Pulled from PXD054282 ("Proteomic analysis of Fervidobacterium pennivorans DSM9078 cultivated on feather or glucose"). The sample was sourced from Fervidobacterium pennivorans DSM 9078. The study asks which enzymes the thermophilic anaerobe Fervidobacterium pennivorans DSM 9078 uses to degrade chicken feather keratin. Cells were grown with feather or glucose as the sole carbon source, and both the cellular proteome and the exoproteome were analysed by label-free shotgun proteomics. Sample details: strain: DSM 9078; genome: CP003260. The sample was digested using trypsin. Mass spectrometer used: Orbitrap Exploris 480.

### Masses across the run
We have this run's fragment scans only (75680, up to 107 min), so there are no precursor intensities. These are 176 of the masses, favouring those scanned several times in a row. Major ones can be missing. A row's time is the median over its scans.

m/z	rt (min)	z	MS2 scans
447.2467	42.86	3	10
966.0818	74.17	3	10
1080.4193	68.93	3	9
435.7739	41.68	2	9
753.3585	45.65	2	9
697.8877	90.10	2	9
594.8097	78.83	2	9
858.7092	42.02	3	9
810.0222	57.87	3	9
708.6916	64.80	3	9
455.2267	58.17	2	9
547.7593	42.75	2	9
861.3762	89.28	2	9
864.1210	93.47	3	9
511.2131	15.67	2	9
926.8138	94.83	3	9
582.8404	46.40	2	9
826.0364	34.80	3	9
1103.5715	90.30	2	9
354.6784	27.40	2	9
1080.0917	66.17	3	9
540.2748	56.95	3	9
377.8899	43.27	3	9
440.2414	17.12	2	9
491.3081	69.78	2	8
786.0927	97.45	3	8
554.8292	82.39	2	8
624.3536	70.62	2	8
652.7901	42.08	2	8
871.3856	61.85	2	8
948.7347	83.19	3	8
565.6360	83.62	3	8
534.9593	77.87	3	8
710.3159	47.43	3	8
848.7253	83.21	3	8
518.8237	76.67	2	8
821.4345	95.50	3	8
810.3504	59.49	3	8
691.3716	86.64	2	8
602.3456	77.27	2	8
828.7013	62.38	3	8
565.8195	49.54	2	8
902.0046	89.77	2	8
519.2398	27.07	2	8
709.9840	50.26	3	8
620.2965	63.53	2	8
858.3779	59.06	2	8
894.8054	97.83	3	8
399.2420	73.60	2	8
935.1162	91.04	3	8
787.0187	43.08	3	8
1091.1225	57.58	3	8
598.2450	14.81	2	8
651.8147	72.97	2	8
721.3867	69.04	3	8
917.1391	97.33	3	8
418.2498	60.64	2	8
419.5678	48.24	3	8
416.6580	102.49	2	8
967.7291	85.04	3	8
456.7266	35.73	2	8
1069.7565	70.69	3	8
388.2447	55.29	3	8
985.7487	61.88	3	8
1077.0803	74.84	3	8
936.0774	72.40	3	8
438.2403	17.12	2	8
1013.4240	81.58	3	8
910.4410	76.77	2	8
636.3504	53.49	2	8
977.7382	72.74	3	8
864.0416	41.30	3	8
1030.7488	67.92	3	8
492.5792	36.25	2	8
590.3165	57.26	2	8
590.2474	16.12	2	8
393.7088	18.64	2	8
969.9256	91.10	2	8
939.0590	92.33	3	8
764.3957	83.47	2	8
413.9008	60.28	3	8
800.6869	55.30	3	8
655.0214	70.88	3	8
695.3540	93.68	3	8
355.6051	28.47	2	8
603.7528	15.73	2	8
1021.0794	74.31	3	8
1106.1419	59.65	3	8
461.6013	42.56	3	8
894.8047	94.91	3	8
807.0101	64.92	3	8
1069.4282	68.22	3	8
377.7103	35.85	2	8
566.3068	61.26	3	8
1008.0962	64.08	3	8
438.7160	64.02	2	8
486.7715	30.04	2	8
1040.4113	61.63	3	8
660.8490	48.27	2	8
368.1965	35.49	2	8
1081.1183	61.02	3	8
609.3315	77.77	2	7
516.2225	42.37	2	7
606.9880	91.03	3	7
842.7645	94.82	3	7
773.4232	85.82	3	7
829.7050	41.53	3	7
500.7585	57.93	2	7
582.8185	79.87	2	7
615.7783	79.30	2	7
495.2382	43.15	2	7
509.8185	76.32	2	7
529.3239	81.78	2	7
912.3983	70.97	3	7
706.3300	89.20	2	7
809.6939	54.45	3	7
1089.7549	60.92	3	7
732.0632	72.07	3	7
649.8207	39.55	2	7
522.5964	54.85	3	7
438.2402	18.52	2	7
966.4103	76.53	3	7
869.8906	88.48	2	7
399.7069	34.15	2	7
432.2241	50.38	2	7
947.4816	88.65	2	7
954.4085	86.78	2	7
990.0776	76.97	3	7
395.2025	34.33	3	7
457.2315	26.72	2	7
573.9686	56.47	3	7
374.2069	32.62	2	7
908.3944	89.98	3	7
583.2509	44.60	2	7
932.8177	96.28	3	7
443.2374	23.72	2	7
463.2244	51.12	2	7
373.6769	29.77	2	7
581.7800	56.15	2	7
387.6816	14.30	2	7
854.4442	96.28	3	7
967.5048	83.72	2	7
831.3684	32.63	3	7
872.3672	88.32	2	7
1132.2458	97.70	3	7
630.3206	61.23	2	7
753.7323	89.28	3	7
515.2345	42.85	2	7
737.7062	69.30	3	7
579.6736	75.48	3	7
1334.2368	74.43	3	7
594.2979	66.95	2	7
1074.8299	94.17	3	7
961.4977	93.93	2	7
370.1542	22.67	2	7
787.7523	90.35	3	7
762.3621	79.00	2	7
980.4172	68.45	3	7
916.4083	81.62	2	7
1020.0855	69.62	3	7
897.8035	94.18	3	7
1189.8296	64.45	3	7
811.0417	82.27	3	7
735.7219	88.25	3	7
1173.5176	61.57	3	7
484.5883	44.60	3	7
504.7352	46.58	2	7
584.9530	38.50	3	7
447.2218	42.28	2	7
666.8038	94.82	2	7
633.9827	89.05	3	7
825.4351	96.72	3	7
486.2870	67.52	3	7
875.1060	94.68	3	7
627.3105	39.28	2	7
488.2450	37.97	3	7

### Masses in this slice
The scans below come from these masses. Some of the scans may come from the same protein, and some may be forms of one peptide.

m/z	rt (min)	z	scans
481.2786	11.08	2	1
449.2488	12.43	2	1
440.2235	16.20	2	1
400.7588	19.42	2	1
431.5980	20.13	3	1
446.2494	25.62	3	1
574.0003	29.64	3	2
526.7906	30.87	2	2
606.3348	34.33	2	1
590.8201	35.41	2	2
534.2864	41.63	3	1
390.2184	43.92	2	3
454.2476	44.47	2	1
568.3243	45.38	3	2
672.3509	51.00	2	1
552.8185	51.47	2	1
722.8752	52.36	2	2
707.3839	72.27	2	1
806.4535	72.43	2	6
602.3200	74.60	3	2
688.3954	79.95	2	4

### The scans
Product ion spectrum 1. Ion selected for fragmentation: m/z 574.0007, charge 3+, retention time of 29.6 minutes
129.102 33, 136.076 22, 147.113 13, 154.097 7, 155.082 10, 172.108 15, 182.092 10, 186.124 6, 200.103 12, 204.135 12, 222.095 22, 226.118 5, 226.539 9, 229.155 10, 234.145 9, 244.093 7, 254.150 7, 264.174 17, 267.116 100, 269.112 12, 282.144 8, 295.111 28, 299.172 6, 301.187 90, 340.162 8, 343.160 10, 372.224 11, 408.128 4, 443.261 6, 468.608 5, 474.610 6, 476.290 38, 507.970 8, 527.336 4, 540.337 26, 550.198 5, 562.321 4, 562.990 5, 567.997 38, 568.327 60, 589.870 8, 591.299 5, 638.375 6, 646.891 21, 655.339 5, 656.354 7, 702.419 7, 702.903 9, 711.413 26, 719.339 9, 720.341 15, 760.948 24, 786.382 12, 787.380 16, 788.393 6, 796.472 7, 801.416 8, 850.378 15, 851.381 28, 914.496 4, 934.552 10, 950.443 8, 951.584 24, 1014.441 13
Ions assigned: 527.336 [y4] | 264.174 [y4²⁺] | 951.584 [y8] | 476.290 [y8²⁺] | 540.337 [y9²⁺] | 589.870 [y10²⁺] | 646.891 [y11²⁺] | 711.413 [y12²⁺] | 474.610 [y12³⁺] | 760.948 [y13²⁺] | 796.472 [y14²⁺] | 200.103 [b2] | 299.172 [b3] | 638.375 [y5-H2O] | 934.552 [y8-NH3] | 702.419 [y12-H2O²⁺] | 702.903 [y12-NH3²⁺] | 182.092 [b2-H2O] | 282.144 [b3-NH3] | 172.108 [a2] | 567.997 [prec-H2O³⁺] | 568.327 [prec-NH3³⁺] | 343.160 [internal-VEN]
Peptide matches:
1. QAVENVKPVVEVRPR (99%)
From: Small ribosomal subunit protein uS7 (rpsG, H9UDA1)
Looks chimeric with: MYMEM[+15.9949]AAPGK (2+), giving 147.113 [y1] | 204.135 [y2] | 295.111 [b2] | 301.187 [y3] | 372.224 [y4] | 443.261 [y5] | 719.339 [y7] | 850.378 [y8]

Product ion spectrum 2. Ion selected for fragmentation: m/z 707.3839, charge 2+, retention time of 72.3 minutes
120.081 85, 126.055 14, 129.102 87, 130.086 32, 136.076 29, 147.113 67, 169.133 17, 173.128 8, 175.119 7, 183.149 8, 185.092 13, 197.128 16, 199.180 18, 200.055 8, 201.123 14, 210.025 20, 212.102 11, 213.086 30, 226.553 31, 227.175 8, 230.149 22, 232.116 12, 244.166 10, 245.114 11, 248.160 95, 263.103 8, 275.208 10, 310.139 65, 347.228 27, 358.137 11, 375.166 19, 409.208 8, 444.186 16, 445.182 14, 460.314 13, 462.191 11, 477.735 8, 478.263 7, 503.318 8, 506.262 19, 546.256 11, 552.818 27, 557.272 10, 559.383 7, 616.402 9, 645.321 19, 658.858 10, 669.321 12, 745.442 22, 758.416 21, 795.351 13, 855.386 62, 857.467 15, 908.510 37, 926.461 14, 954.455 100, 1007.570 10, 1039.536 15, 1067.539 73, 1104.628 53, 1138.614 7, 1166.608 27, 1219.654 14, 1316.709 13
Ions assigned: 147.113 [y1] | 248.160 [y2] | 347.228 [y3] | 460.314 [y4] | 559.383 [y5] | 745.442 [y7] | 908.510 [y8] | 1007.570 [y9] | 1104.628 [y10] | 552.818 [y10²⁺] | 1219.654 [y11] | 1316.709 [y12] | 658.858 [y12²⁺] | 310.139 [b3] | 506.262 [b5] | 669.321 [b6] | 855.386 [b8] | 954.455 [b9] | 1067.539 [b10] | 1166.608 [b11] | 129.102 [y1-H2O] | 130.086 [y1-NH3] | 230.149 [y2-H2O] | 478.263 [a5] | 926.461 [a9] | 1138.614 [a11] | 169.133 [internal-PV-CO] | 173.128 [internal-VT-CO] | 185.092 [internal-PD-CO] | 197.128 [internal-PV] | 201.123 [internal-VT] | 213.086 [internal-PD] | 409.208 [internal-PDPV] | 546.256 [internal-PVYGE] | 645.321 [internal-PVYGEV] | 136.076 [imm(Y)]
Peptide matches:
1. PPDPVYGEVLVTK (99%)
From: Small ribosomal subunit protein uS7 (rpsG, H9UDA1)

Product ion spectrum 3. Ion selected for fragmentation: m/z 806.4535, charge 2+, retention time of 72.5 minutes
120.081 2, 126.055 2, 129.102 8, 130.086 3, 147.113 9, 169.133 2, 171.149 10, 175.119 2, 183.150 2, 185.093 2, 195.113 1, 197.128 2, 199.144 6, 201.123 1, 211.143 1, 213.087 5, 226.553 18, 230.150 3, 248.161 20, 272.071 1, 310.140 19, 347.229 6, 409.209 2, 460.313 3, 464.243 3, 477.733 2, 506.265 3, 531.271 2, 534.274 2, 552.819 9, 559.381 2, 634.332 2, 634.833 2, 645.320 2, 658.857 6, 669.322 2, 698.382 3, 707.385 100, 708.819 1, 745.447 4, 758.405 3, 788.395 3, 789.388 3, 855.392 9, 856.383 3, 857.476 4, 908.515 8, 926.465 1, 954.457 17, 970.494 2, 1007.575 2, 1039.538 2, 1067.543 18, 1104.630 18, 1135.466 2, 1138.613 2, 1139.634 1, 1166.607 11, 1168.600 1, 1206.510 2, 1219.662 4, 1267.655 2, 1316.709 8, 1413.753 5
Against scan 2, the neutral mass is about 198.14 Da heavier. Shared peaks include scan 2's y7, y8, y9, y10, y10²⁺, y11, y12 and y12²⁺.
Ions assigned: 147.113 [y1] | 248.161 [y2] | 347.229 [y3] | 460.313 [y4] | 559.381 [y5] | 745.447 [y7] | 908.515 [y8] | 1007.575 [y9] | 1104.630 [y10] | 552.819 [y10²⁺] | 1219.662 [y11] | 1316.709 [y12] | 658.857 [y12²⁺] | 1413.753 [y13] | 707.385 [y13²⁺] | 199.144 [b2] | 129.102 [y1-H2O] | 130.086 [y1-NH3] | 230.150 [y2-H2O] | 698.382 [y13-H2O²⁺] | 171.149 [a2] | 169.133 [internal-VP-CO] | 185.093 [internal-PD-CO] | 195.113 [internal-PP] | 197.128 [internal-VP] | 201.123 [internal-VT] | 213.087 [internal-PD] | 310.140 [internal-PPD] | 409.209 [internal-VPPD] | 506.265 [internal-PPDPV] | 645.320 [internal-PVYGEV] | 669.322 [internal-PPDPVY]
Peptide matches:
1. VVPPDPVYGEVLVTK (99%)
From: Small ribosomal subunit protein uS7 (rpsG, H9UDA1)

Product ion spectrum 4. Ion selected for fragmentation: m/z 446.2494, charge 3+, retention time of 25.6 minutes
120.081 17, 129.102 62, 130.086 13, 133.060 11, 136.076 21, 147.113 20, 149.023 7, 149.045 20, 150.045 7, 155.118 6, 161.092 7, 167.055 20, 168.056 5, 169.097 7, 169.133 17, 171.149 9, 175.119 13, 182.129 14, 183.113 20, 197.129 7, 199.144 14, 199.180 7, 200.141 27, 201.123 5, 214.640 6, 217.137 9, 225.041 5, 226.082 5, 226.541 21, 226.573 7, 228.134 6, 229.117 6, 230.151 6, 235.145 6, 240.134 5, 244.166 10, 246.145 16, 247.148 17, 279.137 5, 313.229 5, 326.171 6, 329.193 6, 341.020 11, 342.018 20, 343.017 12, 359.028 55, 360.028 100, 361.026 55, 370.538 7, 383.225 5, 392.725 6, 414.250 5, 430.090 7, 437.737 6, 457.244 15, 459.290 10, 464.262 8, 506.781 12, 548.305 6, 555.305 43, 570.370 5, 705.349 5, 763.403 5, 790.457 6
Ions assigned: 175.119 [y1] | 214.640 [y3²⁺] | 392.725 [y6²⁺] | 457.244 [y7²⁺] | 506.781 [y8²⁺] | 555.305 [y9²⁺] | 370.538 [y9³⁺] | 228.134 [b2] | 763.403 [b7-NH3] | 200.141 [a2]
Peptide matches:
1. QVPVEVQEPRR (90%)
From: Small ribosomal subunit protein uS7 (rpsG, H9UDA1)

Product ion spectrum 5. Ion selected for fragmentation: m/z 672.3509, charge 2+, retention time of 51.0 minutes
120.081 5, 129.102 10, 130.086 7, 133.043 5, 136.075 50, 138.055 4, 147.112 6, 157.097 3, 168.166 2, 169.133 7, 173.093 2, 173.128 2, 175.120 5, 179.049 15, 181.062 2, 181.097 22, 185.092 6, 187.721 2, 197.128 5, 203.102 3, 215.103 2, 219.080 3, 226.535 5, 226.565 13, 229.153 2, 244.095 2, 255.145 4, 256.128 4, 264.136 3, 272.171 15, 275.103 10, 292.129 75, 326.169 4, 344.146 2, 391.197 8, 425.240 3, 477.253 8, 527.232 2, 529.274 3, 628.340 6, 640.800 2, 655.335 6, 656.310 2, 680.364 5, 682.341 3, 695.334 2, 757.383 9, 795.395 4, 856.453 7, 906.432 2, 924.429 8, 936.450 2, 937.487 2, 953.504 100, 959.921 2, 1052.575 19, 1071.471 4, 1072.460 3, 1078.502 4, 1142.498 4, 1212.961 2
Ions assigned: 175.120 [y1] | 272.171 [y2] | 529.274 [y4] | 628.340 [y5] | 757.383 [y6] | 856.453 [y7] | 953.504 [y8] | 477.253 [y8²⁺] | 1052.575 [y9] | 292.129 [b2] | 391.197 [b3] | 255.145 [y2-NH3] | 275.103 [b2-NH3] | 264.136 [a2] | 169.133 [internal-VP-CO] | 197.128 [internal-VP] | 326.169 [internal-PVE] | 425.240 [internal-VPVE] | 682.341 [internal-PVEVQE] | 136.075 [imm(Y)]
Peptide matches:
1. YQVPVEVQEPR (99%)
From: Small ribosomal subunit protein uS7 (rpsG, H9UDA1)

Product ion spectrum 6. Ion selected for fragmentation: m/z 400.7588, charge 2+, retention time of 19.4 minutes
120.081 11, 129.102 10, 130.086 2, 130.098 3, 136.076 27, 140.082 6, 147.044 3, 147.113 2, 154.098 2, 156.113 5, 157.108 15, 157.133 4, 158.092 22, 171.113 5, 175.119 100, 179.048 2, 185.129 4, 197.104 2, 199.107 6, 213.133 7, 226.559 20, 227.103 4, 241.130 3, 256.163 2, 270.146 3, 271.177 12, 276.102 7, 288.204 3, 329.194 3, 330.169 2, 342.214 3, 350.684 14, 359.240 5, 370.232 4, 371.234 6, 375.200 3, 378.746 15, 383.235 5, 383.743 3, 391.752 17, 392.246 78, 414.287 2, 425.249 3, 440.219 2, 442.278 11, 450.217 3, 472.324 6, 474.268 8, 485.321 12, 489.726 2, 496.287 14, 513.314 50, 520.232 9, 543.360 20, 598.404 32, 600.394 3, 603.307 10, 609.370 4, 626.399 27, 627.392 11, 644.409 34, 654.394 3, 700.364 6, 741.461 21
Ions assigned: 175.119 [y1] | 288.204 [y2] | 359.240 [y3] | 472.324 [y4] | 543.360 [y5] | 644.409 [y6] | 329.194 [b3] | 442.278 [b4] | 513.314 [b5] | 626.399 [b6] | 157.108 [y1-H2O] | 158.092 [y1-NH3] | 271.177 [y2-NH3] | 342.214 [y3-NH3] | 241.130 [b2-NH3] | 425.249 [b4-NH3] | 496.287 [b5-NH3] | 609.370 [b6-NH3] | 485.321 [a5] | 598.404 [a6] | 391.752 [prec-H2O²⁺] | 392.246 [prec-NH3²⁺] | 157.133 [internal-AL-CO] | 185.129 [internal-AL] | 256.163 [internal-ALA]
Peptide matches:
1. RTALAIR (99%)
From: Small ribosomal subunit protein uS7 (rpsG, H9UDA1)

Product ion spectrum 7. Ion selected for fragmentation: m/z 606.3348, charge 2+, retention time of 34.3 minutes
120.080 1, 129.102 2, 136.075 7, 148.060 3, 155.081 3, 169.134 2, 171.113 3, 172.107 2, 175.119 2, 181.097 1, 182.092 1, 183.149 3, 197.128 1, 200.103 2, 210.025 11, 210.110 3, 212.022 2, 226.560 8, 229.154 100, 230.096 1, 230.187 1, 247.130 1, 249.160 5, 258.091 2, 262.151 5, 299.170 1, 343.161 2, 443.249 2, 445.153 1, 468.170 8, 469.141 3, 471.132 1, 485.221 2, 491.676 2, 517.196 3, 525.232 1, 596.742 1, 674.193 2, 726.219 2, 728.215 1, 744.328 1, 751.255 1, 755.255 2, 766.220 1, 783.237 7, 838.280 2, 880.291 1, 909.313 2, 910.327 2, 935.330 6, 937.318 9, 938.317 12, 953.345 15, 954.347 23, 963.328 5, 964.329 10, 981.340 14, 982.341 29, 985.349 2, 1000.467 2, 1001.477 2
Ions assigned: 148.060 [y1] | 247.130 [y2] | 443.249 [y4] | 200.103 [b2] | 299.170 [b3] | 182.092 [b2-H2O] | 525.232 [b5-NH3] | 172.107 [a2]
Peptide matches:
1. QAVENVKPVVE (45%)
2. other (55%)
From: Small ribosomal subunit protein uS7 (rpsG, H9UDA1), if the peptide is right

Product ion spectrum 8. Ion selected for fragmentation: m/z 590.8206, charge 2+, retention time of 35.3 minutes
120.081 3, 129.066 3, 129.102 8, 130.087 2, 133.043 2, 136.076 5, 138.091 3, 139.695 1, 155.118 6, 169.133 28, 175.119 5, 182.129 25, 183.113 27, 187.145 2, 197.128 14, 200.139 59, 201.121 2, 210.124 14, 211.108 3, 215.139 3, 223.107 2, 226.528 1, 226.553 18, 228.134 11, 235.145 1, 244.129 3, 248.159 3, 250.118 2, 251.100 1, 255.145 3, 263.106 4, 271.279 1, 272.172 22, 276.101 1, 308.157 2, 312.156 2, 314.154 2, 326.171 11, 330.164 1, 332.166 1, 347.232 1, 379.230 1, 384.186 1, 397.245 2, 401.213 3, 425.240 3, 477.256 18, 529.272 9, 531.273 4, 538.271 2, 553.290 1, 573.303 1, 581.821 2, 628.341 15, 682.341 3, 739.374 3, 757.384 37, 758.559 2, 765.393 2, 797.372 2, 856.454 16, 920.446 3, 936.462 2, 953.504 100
Compared with scan 4, the neutral mass is about 156.10 Da lighter. Shared peaks include scan 4's b2 and y1. Shifted by that mass, divided by the ion's charge: scan 4's y9²⁺ to 477.256 (y8²⁺ here).
Ions assigned: 175.119 [y1] | 272.172 [y2] | 401.213 [y3] | 529.272 [y4] | 628.341 [y5] | 757.384 [y6] | 856.454 [y7] | 953.504 [y8] | 477.256 [y8²⁺] | 228.134 [b2] | 255.145 [y2-NH3] | 384.186 [y3-NH3] | 739.374 [y6-H2O] | 210.124 [b2-H2O] | 211.108 [b2-NH3] | 308.157 [b3-NH3] | 200.139 [a2] | 169.133 [internal-VP-CO] | 197.128 [internal-VP] | 326.171 [internal-PVE] | 425.240 [internal-VPVE] | 682.341 [internal-PVEVQE]
Peptide matches:
1. QVPVEVQEPR (99%)
From: Small ribosomal subunit protein uS7 (rpsG, H9UDA1)

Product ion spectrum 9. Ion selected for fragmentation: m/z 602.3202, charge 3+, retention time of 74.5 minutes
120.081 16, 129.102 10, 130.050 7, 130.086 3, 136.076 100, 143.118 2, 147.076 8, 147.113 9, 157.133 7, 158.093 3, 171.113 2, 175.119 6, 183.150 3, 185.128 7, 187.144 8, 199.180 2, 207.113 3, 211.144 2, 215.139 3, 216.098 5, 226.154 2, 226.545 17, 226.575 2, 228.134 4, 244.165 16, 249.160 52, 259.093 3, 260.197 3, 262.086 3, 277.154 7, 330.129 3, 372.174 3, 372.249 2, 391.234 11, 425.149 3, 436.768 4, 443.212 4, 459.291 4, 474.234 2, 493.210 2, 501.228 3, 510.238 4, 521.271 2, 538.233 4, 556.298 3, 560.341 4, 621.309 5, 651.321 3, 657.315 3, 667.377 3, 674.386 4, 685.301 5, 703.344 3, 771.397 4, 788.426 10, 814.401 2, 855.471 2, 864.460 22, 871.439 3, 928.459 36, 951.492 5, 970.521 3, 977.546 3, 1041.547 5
Ions assigned: 147.113 [y1] | 260.197 [y2] | 459.291 [y5] | 560.341 [y6] | 674.386 [y7] | 788.426 [y8] | 951.492 [y9] | 185.128 [b2] | 443.212 [b4] | 556.298 [b5] | 129.102 [y1-H2O] | 130.086 [y1-NH3] | 771.397 [y8-NH3] | 157.133 [a2] | 330.129 [internal-AEE] | 372.174 [internal-EEL] | 136.076 [imm(Y)]
Peptide matches:
1. LAEELLNAYNNTGAAIK (99%)
From: Small ribosomal subunit protein uS7 (rpsG, H9UDA1)
Looks chimeric with: YLGGM[+15.9949]YIFPK (2+), giving 244.165 [y2] | 277.154 [b2] | 391.234 [y3] | 538.233 [b5] | 667.377 [y5] | 871.439 [y7] | 928.459 [y8] | 1041.547 [y9]

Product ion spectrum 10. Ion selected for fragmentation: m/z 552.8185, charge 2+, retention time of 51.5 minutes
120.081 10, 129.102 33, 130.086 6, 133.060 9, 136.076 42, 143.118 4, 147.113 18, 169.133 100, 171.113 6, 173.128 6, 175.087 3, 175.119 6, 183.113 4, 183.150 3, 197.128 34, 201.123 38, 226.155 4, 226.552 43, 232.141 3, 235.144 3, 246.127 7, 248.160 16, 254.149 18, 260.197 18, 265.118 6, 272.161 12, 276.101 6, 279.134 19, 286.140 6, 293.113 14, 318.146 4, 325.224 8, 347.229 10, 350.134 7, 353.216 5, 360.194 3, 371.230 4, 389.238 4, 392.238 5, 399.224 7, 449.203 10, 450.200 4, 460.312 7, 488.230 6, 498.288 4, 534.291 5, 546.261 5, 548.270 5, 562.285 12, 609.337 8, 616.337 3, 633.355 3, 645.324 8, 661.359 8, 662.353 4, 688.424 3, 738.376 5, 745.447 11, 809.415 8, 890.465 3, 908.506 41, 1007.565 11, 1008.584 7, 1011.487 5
Compared with scan 2, the neutral mass is about 309.13 Da lighter. Recurring here: that scan's y1, y2, y3, y4, y7 and y8. Moved by the same mass: scan 2's b5 to 197.128 (b2 here), b6 to 360.194 (b3 here), b8 to 546.261 (b5 here), b9 to 645.324 (b6 here).
Ions assigned: 147.113 [y1] | 248.160 [y2] | 347.229 [y3] | 460.312 [y4] | 688.424 [y6] | 745.447 [y7] | 908.506 [y8] | 197.128 [b2] | 360.194 [b3] | 546.261 [b5] | 645.324 [b6] | 129.102 [y1-H2O] | 130.086 [y1-NH3] | 169.133 [a2] | 173.128 [internal-VT-CO] | 183.113 [internal-VT-H2O] | 201.123 [internal-VT] | 286.140 [internal-GEV] | 350.134 [internal-YGE] | 399.224 [internal-GEVL] | 449.203 [internal-VYGE] | 136.076 [imm(Y)]
Peptide matches:
1. PVYGEVLVTK (99%)
From: Small ribosomal subunit protein uS7 (rpsG, H9UDA1)

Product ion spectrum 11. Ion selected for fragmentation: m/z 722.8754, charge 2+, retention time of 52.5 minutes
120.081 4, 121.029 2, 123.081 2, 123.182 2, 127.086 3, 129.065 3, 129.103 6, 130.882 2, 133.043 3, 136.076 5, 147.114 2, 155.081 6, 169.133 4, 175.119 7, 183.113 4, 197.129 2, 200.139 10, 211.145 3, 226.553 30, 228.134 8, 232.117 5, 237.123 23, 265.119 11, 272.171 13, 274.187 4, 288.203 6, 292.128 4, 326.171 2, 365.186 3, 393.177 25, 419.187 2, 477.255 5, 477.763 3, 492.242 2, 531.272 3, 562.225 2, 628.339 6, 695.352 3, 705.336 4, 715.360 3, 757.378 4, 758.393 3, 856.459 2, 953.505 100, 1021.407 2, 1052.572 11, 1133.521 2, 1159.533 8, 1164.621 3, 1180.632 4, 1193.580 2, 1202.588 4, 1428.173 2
Relative to scan 5, this peptide measures about 101.05 Da heavier. Recurring here: that scan's y1, y2, y5, y6, y7, y8, y8²⁺ and y9. Moved by the same mass: that scan's b2 to 393.177 (b3 here), b3 to 492.242 (b4 here).
Ions assigned: 175.119 [y1] | 272.171 [y2] | 628.339 [y5] | 757.378 [y6] | 856.459 [y7] | 953.505 [y8] | 477.255 [y8²⁺] | 1052.572 [y9] | 1180.632 [y10] | 265.119 [b2] | 393.177 [b3] | 492.242 [b4] | 237.123 [a2] | 365.186 [a3] | 169.133 [internal-VP-CO] | 197.129 [internal-VP] | 200.139 [internal-QV-CO] | 228.134 [internal-QV] | 292.128 [internal-YQ] | 326.171 [internal-PVE] | 136.076 [imm(Y)]
Peptide matches:
1. TYQVPVEVQEPR (99%)
From: Small ribosomal subunit protein uS7 (rpsG, H9UDA1)

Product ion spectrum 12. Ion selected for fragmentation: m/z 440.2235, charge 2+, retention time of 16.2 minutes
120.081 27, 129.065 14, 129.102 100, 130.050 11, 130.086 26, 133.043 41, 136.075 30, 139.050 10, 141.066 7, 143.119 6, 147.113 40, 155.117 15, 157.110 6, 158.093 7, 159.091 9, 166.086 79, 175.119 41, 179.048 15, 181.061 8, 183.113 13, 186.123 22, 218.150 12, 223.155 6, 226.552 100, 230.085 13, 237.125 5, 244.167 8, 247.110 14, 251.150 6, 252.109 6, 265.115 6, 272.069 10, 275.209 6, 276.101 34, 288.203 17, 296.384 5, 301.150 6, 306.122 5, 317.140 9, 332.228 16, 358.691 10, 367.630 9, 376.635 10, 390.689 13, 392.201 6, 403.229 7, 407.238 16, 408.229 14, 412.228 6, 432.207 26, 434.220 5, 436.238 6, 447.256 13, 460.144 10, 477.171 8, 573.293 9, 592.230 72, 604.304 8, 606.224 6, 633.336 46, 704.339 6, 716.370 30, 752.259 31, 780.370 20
Ions assigned: 147.113 [y1] | 275.209 [y2] | 332.228 [y3] | 447.256 [y4] | 633.336 [y5] | 780.370 [y6] | 390.689 [y6²⁺] | 247.110 [b2] | 129.102 [y1-H2O] | 130.086 [y1-NH3] | 716.370 [y6-CH4SO] | 358.691 [y6-CH4SO²⁺] | 183.113 [b2-CH4SO] | 159.091 [imm(W)]
Peptide matches:
1. VM[+15.9949]WDGKK (98%)
From: Small ribosomal subunit protein uS7 (rpsG, H9UDA1)

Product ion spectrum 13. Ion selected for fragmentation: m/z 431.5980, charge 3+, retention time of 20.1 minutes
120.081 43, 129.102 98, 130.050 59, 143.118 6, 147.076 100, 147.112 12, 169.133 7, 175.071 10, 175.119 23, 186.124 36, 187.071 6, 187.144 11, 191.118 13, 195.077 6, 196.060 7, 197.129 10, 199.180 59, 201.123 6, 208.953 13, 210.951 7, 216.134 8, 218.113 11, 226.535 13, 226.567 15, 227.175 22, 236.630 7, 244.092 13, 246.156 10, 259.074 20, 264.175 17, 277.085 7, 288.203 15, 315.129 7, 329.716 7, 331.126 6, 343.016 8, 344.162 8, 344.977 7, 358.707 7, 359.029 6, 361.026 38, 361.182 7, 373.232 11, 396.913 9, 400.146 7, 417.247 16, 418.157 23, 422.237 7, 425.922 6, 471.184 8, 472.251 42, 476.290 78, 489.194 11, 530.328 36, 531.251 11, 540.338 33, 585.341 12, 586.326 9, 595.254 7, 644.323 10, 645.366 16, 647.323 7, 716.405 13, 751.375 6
Against scan 1, this peptide measures about 427.21 Da lighter. Recurring here: scan 1's y4²⁺, y8²⁺ and y9²⁺.
Ions assigned: 175.119 [y1] | 264.175 [y4²⁺] | 476.290 [y8²⁺] | 540.338 [y9²⁺] | 422.237 [b4-NH3] | 186.124 [a2] | 425.922 [prec-NH3³⁺]
Peptide matches:
1. NVKPVVEVRPR (55%)
2. other (45%)
From: Small ribosomal subunit protein uS7 (rpsG, H9UDA1), if the peptide is right

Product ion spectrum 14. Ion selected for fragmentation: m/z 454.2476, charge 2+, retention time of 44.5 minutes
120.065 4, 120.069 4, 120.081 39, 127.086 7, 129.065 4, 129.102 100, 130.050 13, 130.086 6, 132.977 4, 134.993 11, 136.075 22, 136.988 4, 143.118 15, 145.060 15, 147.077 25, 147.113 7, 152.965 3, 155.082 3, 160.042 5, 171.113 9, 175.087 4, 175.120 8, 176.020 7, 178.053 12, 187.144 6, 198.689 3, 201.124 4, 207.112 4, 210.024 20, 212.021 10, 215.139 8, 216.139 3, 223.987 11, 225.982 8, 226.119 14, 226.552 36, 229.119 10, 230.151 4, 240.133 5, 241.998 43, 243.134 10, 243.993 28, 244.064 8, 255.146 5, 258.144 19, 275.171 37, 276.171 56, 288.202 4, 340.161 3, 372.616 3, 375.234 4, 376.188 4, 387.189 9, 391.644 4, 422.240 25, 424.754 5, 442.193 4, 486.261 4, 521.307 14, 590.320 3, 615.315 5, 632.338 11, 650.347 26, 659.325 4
Ions assigned: 147.077 [y1] | 275.171 [y2] | 422.240 [y3] | 521.307 [y4] | 650.347 [y5] | 145.060 [b2] | 258.144 [b3] | 387.189 [b4] | 486.261 [b5] | 129.065 [y1-H2O] | 130.050 [y1-NH3] | 632.338 [y5-H2O] | 240.133 [b3-H2O] | 615.315 [b6-H2O] | 230.151 [a3] | 376.188 [internal-EVF] | 120.081 [imm(F)]
Peptide matches:
1. SGIEVFKQ (99%)
From: Small ribosomal subunit protein uS7 (rpsG, H9UDA1)

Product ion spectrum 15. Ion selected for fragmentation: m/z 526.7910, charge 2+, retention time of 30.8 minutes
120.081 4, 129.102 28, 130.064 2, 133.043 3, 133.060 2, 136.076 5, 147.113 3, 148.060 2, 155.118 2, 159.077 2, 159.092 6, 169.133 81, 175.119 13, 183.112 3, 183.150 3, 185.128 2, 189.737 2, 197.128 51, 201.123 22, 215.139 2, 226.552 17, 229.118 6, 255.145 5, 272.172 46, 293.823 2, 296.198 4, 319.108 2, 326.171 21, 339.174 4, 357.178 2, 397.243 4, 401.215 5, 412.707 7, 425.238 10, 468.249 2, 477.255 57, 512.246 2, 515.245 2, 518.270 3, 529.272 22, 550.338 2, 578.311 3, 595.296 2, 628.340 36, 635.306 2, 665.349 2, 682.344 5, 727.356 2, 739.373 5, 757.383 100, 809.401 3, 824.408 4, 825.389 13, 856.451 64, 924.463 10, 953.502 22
Compared with scan 8, this peptide measures about 128.06 Da lighter. Recurring here: that scan's y2, y3, y4, y5, y6, y7, y8 and y8²⁺.
Ions assigned: 175.119 [y1] | 272.172 [y2] | 401.215 [y3] | 529.272 [y4] | 628.340 [y5] | 757.383 [y6] | 856.451 [y7] | 953.502 [y8] | 477.255 [y8²⁺] | 197.128 [b2] | 296.198 [b3] | 425.238 [b4] | 255.145 [y2-NH3] | 512.246 [y4-NH3] | 739.373 [y6-H2O] | 468.249 [y8-H2O²⁺] | 169.133 [a2] | 397.243 [a4] | 201.123 [internal-VE-CO] | 229.118 [internal-VE] | 326.171 [internal-PVE] | 357.178 [internal-EVQ] | 682.344 [internal-PVEVQE]
Peptide matches:
1. VPVEVQEPR (99%)
From: Small ribosomal subunit protein uS7 (rpsG, H9UDA1)

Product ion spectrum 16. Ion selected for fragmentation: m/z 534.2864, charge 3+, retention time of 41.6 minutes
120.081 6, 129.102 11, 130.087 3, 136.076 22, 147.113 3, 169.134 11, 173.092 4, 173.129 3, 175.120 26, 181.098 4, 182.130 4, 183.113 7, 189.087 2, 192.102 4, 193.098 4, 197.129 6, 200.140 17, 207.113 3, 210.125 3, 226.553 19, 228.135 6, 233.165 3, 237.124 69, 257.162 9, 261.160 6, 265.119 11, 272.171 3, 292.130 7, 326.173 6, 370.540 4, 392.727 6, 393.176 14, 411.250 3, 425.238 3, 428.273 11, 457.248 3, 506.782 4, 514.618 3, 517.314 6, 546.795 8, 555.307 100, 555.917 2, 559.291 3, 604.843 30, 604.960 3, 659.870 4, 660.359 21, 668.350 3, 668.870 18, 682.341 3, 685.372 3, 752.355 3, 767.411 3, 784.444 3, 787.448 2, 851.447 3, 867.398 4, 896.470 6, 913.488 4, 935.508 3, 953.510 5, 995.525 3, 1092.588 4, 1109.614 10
Against scan 11, the neutral mass is about 156.10 Da heavier. The peaks in common include that scan's b2, b3 and y1. Shifted by that mass, divided by the ion's charge: that scan's y2 to 428.273 (y3 here), y5 to 784.444 (y6 here), y6 to 913.488 (y7 here), y8 to 1109.614 (y9 here), y8²⁺ to 555.307 (y9²⁺ here).
Ions assigned: 175.120 [y1] | 428.273 [y3] | 685.372 [y5] | 784.444 [y6] | 392.727 [y6²⁺] | 913.488 [y7] | 457.248 [y7²⁺] | 506.782 [y8²⁺] | 1109.614 [y9] | 555.307 [y9²⁺] | 604.843 [y10²⁺] | 668.870 [y11²⁺] | 265.119 [b2] | 393.176 [b3] | 411.250 [y3-NH3] | 668.350 [y5-NH3] | 767.411 [y6-NH3] | 896.470 [y7-NH3] | 995.525 [y8-NH3] | 1092.588 [y9-NH3] | 546.795 [y9-NH3²⁺] | 659.870 [y11-H2O²⁺] | 660.359 [y11-NH3²⁺] | 237.124 [a2] | 169.134 [internal-VP-CO] | 197.129 [internal-VP] | 200.140 [internal-QV-CO] | 228.135 [internal-QV] | 292.130 [internal-YQ] | 326.173 [internal-PVE] | 425.238 [internal-VPVE] | 682.341 [internal-PVEVQE] | 136.076 [imm(Y)]
Peptide matches:
1. TYQVPVEVQEPRR (99%)
From: Small ribosomal subunit protein uS7 (rpsG, H9UDA1)

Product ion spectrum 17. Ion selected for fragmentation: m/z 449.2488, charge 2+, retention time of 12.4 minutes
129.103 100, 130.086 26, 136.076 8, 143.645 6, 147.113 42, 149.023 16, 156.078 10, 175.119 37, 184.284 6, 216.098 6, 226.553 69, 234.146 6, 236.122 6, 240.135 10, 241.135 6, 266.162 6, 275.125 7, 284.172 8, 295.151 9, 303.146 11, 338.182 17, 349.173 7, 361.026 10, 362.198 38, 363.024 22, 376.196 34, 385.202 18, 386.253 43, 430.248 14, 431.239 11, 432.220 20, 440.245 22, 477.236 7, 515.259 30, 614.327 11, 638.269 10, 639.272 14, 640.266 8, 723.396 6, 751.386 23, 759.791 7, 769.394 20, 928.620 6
Ions assigned: 147.113 [y1] | 284.172 [y2] | 769.394 [y6] | 385.202 [y6²⁺] | 515.259 [b4] | 614.327 [b5] | 751.386 [b6] | 376.196 [b6²⁺] | 129.103 [y1-H2O] | 130.086 [y1-NH3] | 266.162 [y2-H2O] | 440.245 [prec-H2O²⁺]
Peptide matches:
1. KRDDVHK (85%)
2. other (15%)
From: Small ribosomal subunit protein uS7 (rpsG, H9UDA1)

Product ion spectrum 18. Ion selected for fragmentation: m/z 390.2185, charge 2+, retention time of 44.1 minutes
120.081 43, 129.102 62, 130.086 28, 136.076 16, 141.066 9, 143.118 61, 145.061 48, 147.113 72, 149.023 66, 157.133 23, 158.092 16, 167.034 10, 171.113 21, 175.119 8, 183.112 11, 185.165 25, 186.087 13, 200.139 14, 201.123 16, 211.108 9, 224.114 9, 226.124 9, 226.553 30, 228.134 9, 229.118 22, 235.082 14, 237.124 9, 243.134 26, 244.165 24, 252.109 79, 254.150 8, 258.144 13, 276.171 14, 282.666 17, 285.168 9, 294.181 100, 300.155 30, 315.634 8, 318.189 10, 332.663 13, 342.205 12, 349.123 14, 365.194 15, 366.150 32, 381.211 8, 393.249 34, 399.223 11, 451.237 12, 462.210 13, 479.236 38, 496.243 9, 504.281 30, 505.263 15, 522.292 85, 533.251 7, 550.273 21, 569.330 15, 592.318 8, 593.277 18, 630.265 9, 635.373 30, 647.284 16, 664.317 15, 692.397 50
Compared with scan 14, the neutral mass is about 128.06 Da lighter. Shared peaks include scan 14's b2 and b3. Moved by the same mass: that scan's y2 to 147.113 (y1 here), y3 to 294.181 (y2 here), y4 to 393.249 (y3 here), y5 to 522.292 (y4 here).
Ions assigned: 147.113 [y1] | 294.181 [y2] | 393.249 [y3] | 522.292 [y4] | 635.373 [y5] | 318.189 [y5²⁺] | 692.397 [y6] | 145.061 [b2] | 258.144 [b3] | 129.102 [y1-H2O] | 130.086 [y1-NH3] | 276.171 [y2-H2O] | 504.281 [y4-H2O] | 505.263 [y4-NH3] | 381.211 [prec-H2O²⁺] | 300.155 [internal-GIE] | 399.223 [internal-GIEV] | 120.081 [imm(F)]
Peptide matches:
1. SGIEVFK (99%)
From: Small ribosomal subunit protein uS7 (rpsG, H9UDA1)

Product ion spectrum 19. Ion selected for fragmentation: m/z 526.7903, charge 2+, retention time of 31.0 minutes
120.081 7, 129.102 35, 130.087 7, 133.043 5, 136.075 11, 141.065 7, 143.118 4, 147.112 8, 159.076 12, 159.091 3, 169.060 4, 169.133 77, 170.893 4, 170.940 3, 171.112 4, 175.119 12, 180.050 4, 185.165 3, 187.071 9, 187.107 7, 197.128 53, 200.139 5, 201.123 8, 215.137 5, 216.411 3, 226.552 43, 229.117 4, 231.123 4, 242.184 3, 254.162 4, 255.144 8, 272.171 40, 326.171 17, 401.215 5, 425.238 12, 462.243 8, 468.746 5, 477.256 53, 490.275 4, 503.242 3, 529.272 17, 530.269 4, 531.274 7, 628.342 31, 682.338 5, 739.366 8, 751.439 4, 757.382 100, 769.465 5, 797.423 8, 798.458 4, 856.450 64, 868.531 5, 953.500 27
The same precursor as scan 15 and at about the same time. The peaks in common include that scan's y2, y3, y4, y5, y6, y7, y8 and y8²⁺.
Ions assigned: 175.119 [y1] | 272.171 [y2] | 401.215 [y3] | 529.272 [y4] | 628.342 [y5] | 757.382 [y6] | 856.450 [y7] | 953.500 [y8] | 477.256 [y8²⁺] | 197.128 [b2] | 425.238 [b4] | 254.162 [y2-H2O] | 255.144 [y2-NH3] | 739.366 [y6-H2O] | 468.746 [y8-NH3²⁺] | 169.133 [a2] | 201.123 [internal-VE-CO] | 229.117 [internal-VE] | 326.171 [internal-PVE] | 682.338 [internal-PVEVQE]
Peptide matches:
1. VPVEVQEPR (99%)
From: Small ribosomal subunit protein uS7 (rpsG, H9UDA1)

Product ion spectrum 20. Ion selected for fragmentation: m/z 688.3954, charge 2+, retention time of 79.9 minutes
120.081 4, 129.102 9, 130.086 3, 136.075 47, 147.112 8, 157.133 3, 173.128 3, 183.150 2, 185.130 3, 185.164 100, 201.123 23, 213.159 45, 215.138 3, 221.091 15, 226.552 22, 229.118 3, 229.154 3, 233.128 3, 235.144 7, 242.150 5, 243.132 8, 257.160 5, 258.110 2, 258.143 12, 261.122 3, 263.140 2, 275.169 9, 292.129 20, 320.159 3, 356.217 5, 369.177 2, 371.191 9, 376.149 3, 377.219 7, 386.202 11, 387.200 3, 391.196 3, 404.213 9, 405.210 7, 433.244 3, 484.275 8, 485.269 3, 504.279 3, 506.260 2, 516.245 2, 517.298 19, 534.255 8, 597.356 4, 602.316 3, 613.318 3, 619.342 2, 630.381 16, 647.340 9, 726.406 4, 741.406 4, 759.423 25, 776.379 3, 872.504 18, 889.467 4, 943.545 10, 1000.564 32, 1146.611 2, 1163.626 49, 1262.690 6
Ions assigned: 147.112 [y1] | 275.169 [y2] | 404.213 [y3] | 517.298 [y4] | 630.381 [y5] | 759.423 [y6] | 872.504 [y7] | 943.545 [y8] | 1000.564 [y9] | 1163.626 [y10] | 1262.690 [y11] | 213.159 [b2] | 433.244 [b4] | 504.279 [b5] | 129.102 [y1-H2O] | 130.086 [y1-NH3] | 257.160 [y2-H2O] | 258.143 [y2-NH3] | 386.202 [y3-H2O] | 741.406 [y6-H2O] | 1146.611 [y10-NH3] | 185.164 [a2] | 157.133 [internal-AI-CO] | 185.130 [internal-AI] | 215.138 [internal-IE-CO] | 221.091 [internal-YG] | 235.144 [internal-VY-CO] | 242.150 [internal-GAI] | 243.132 [internal-IE] | 258.110 [internal-EQ] | 263.140 [internal-VY] | 292.129 [internal-YGA] | 320.159 [internal-VYG] | 356.217 [internal-IEI] | 371.191 [internal-LEQ] | 391.196 [internal-VYGA] | 405.210 [internal-YGAI] | 484.275 [internal-ILEQ] | 136.075 [imm(Y)]
Peptide matches:
1. IVYGAIEILEQK (99%)
From: Small ribosomal subunit protein uS7 (rpsG, H9UDA1)

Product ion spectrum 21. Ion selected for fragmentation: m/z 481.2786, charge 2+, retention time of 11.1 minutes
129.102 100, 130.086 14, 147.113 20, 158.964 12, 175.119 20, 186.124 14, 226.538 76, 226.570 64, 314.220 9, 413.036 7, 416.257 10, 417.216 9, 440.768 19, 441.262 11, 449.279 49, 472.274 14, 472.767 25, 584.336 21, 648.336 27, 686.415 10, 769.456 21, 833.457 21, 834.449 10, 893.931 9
Ions assigned: 147.113 [y1] | 648.336 [y5] | 833.457 [y7] | 186.124 [b2] | 314.220 [b3] | 129.102 [y1-H2O] | 130.086 [y1-NH3] | 769.456 [y7-CH4SO] | 449.279 [prec-CH4SO²⁺] | 472.274 [prec-H2O²⁺] | 472.767 [prec-NH3²⁺]
Peptide matches:
1. KGKPM[+15.9949]KEK (99%)
From: Small ribosomal subunit protein uS7 (rpsG, H9UDA1)

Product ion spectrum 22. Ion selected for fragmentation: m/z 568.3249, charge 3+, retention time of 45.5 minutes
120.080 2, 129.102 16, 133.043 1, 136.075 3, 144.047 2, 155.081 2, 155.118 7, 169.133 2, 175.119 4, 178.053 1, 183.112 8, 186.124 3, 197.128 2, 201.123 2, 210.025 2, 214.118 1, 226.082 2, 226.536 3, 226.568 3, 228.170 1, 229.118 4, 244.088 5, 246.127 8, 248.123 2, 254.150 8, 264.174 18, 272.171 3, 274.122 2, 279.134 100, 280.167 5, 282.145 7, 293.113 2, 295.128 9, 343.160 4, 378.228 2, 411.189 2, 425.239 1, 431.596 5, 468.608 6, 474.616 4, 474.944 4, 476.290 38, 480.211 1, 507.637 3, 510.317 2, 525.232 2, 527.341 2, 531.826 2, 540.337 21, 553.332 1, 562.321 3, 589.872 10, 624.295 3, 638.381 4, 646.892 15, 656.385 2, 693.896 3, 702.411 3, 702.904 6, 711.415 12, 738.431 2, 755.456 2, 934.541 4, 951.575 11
Relative to scan 1, the neutral mass is about 17.03 Da lighter. The peaks in common include scan 1's y4²⁺, y8, y8²⁺, y9²⁺, y10²⁺, y11²⁺, y12²⁺ and y12³⁺. Shifted by that mass: scan 1's b3 to 282.145.
Ions assigned: 175.119 [y1] | 272.171 [y2] | 527.341 [y4] | 264.174 [y4²⁺] | 656.385 [y5] | 755.456 [y6] | 378.228 [y6²⁺] | 951.575 [y8] | 476.290 [y8²⁺] | 540.337 [y9²⁺] | 589.872 [y10²⁺] | 646.892 [y11²⁺] | 711.415 [y12²⁺] | 474.616 [y12³⁺] | 507.637 [y13³⁺] | 282.145 [b3] | 411.189 [b4] | 525.232 [b5] | 624.295 [b6] | 510.317 [y4-NH3] | 638.381 [y5-H2O] | 738.431 [y6-NH3] | 934.541 [y8-NH3] | 531.826 [y9-NH3²⁺] | 702.411 [y12-H2O²⁺] | 702.904 [y12-NH3²⁺] | 155.081 [a2] | 254.150 [a3] | 562.321 [prec-H2O³⁺] | 169.133 [internal-PV-CO] | 186.124 [internal-NV-CO] | 197.128 [internal-PV] | 201.123 [internal-VE-CO] | 214.118 [internal-NV] | 228.170 [internal-VK] | 229.118 [internal-VE] | 343.160 [internal-VEN] | 425.239 [internal-PVVE]
Peptide matches:
1. [-17.0265]-QAVENVKPVVEVRPR (99%)
From: Small ribosomal subunit protein uS7 (rpsG, H9UDA1)

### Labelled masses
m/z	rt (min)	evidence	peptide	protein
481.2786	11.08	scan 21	KGKPM[+15.9949]KEK	rpsG
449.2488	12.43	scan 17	KRDDVHK	rpsG
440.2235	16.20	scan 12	VM[+15.9949]WDGKK	rpsG
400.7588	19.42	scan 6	RTALAIR	rpsG
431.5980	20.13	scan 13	NVKPVVEVRPR (uncertain)	rpsG, if the peptide is right
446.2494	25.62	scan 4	QVPVEVQEPRR	rpsG
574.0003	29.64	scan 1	QAVENVKPVVEVRPR	rpsG
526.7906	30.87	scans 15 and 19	VPVEVQEPR	rpsG
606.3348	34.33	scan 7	QAVENVKPVVE (only a guess)	rpsG, if the peptide is right
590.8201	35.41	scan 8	QVPVEVQEPR	rpsG
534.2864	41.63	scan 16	TYQVPVEVQEPRR	rpsG
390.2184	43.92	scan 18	SGIEVFK	rpsG
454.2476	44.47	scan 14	SGIEVFKQ	rpsG
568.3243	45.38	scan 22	[-17.0265]-QAVENVKPVVEVRPR	rpsG
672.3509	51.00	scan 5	YQVPVEVQEPR	rpsG
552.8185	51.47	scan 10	PVYGEVLVTK	rpsG
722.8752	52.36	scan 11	TYQVPVEVQEPR	rpsG
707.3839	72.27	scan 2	PPDPVYGEVLVTK	rpsG
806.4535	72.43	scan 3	VVPPDPVYGEVLVTK	rpsG
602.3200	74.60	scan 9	LAEELLNAYNNTGAAIK	rpsG
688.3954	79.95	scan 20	IVYGAIEILEQK	rpsG

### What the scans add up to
- Scans 1, 2, 3, 4, 5, 6, 8, 9, 10, 11, 12, 14, 15, 16, 17, 18, 19, 20, 21 and 22: 18 peptides of Small ribosomal subunit protein uS7 (rpsG, H9UDA1). These scans cover residues 10-24, 29-35, 41-52, 56-77, 83-101 and 111-142 of its 155 residues. Scans 7 and 13 may belong here too.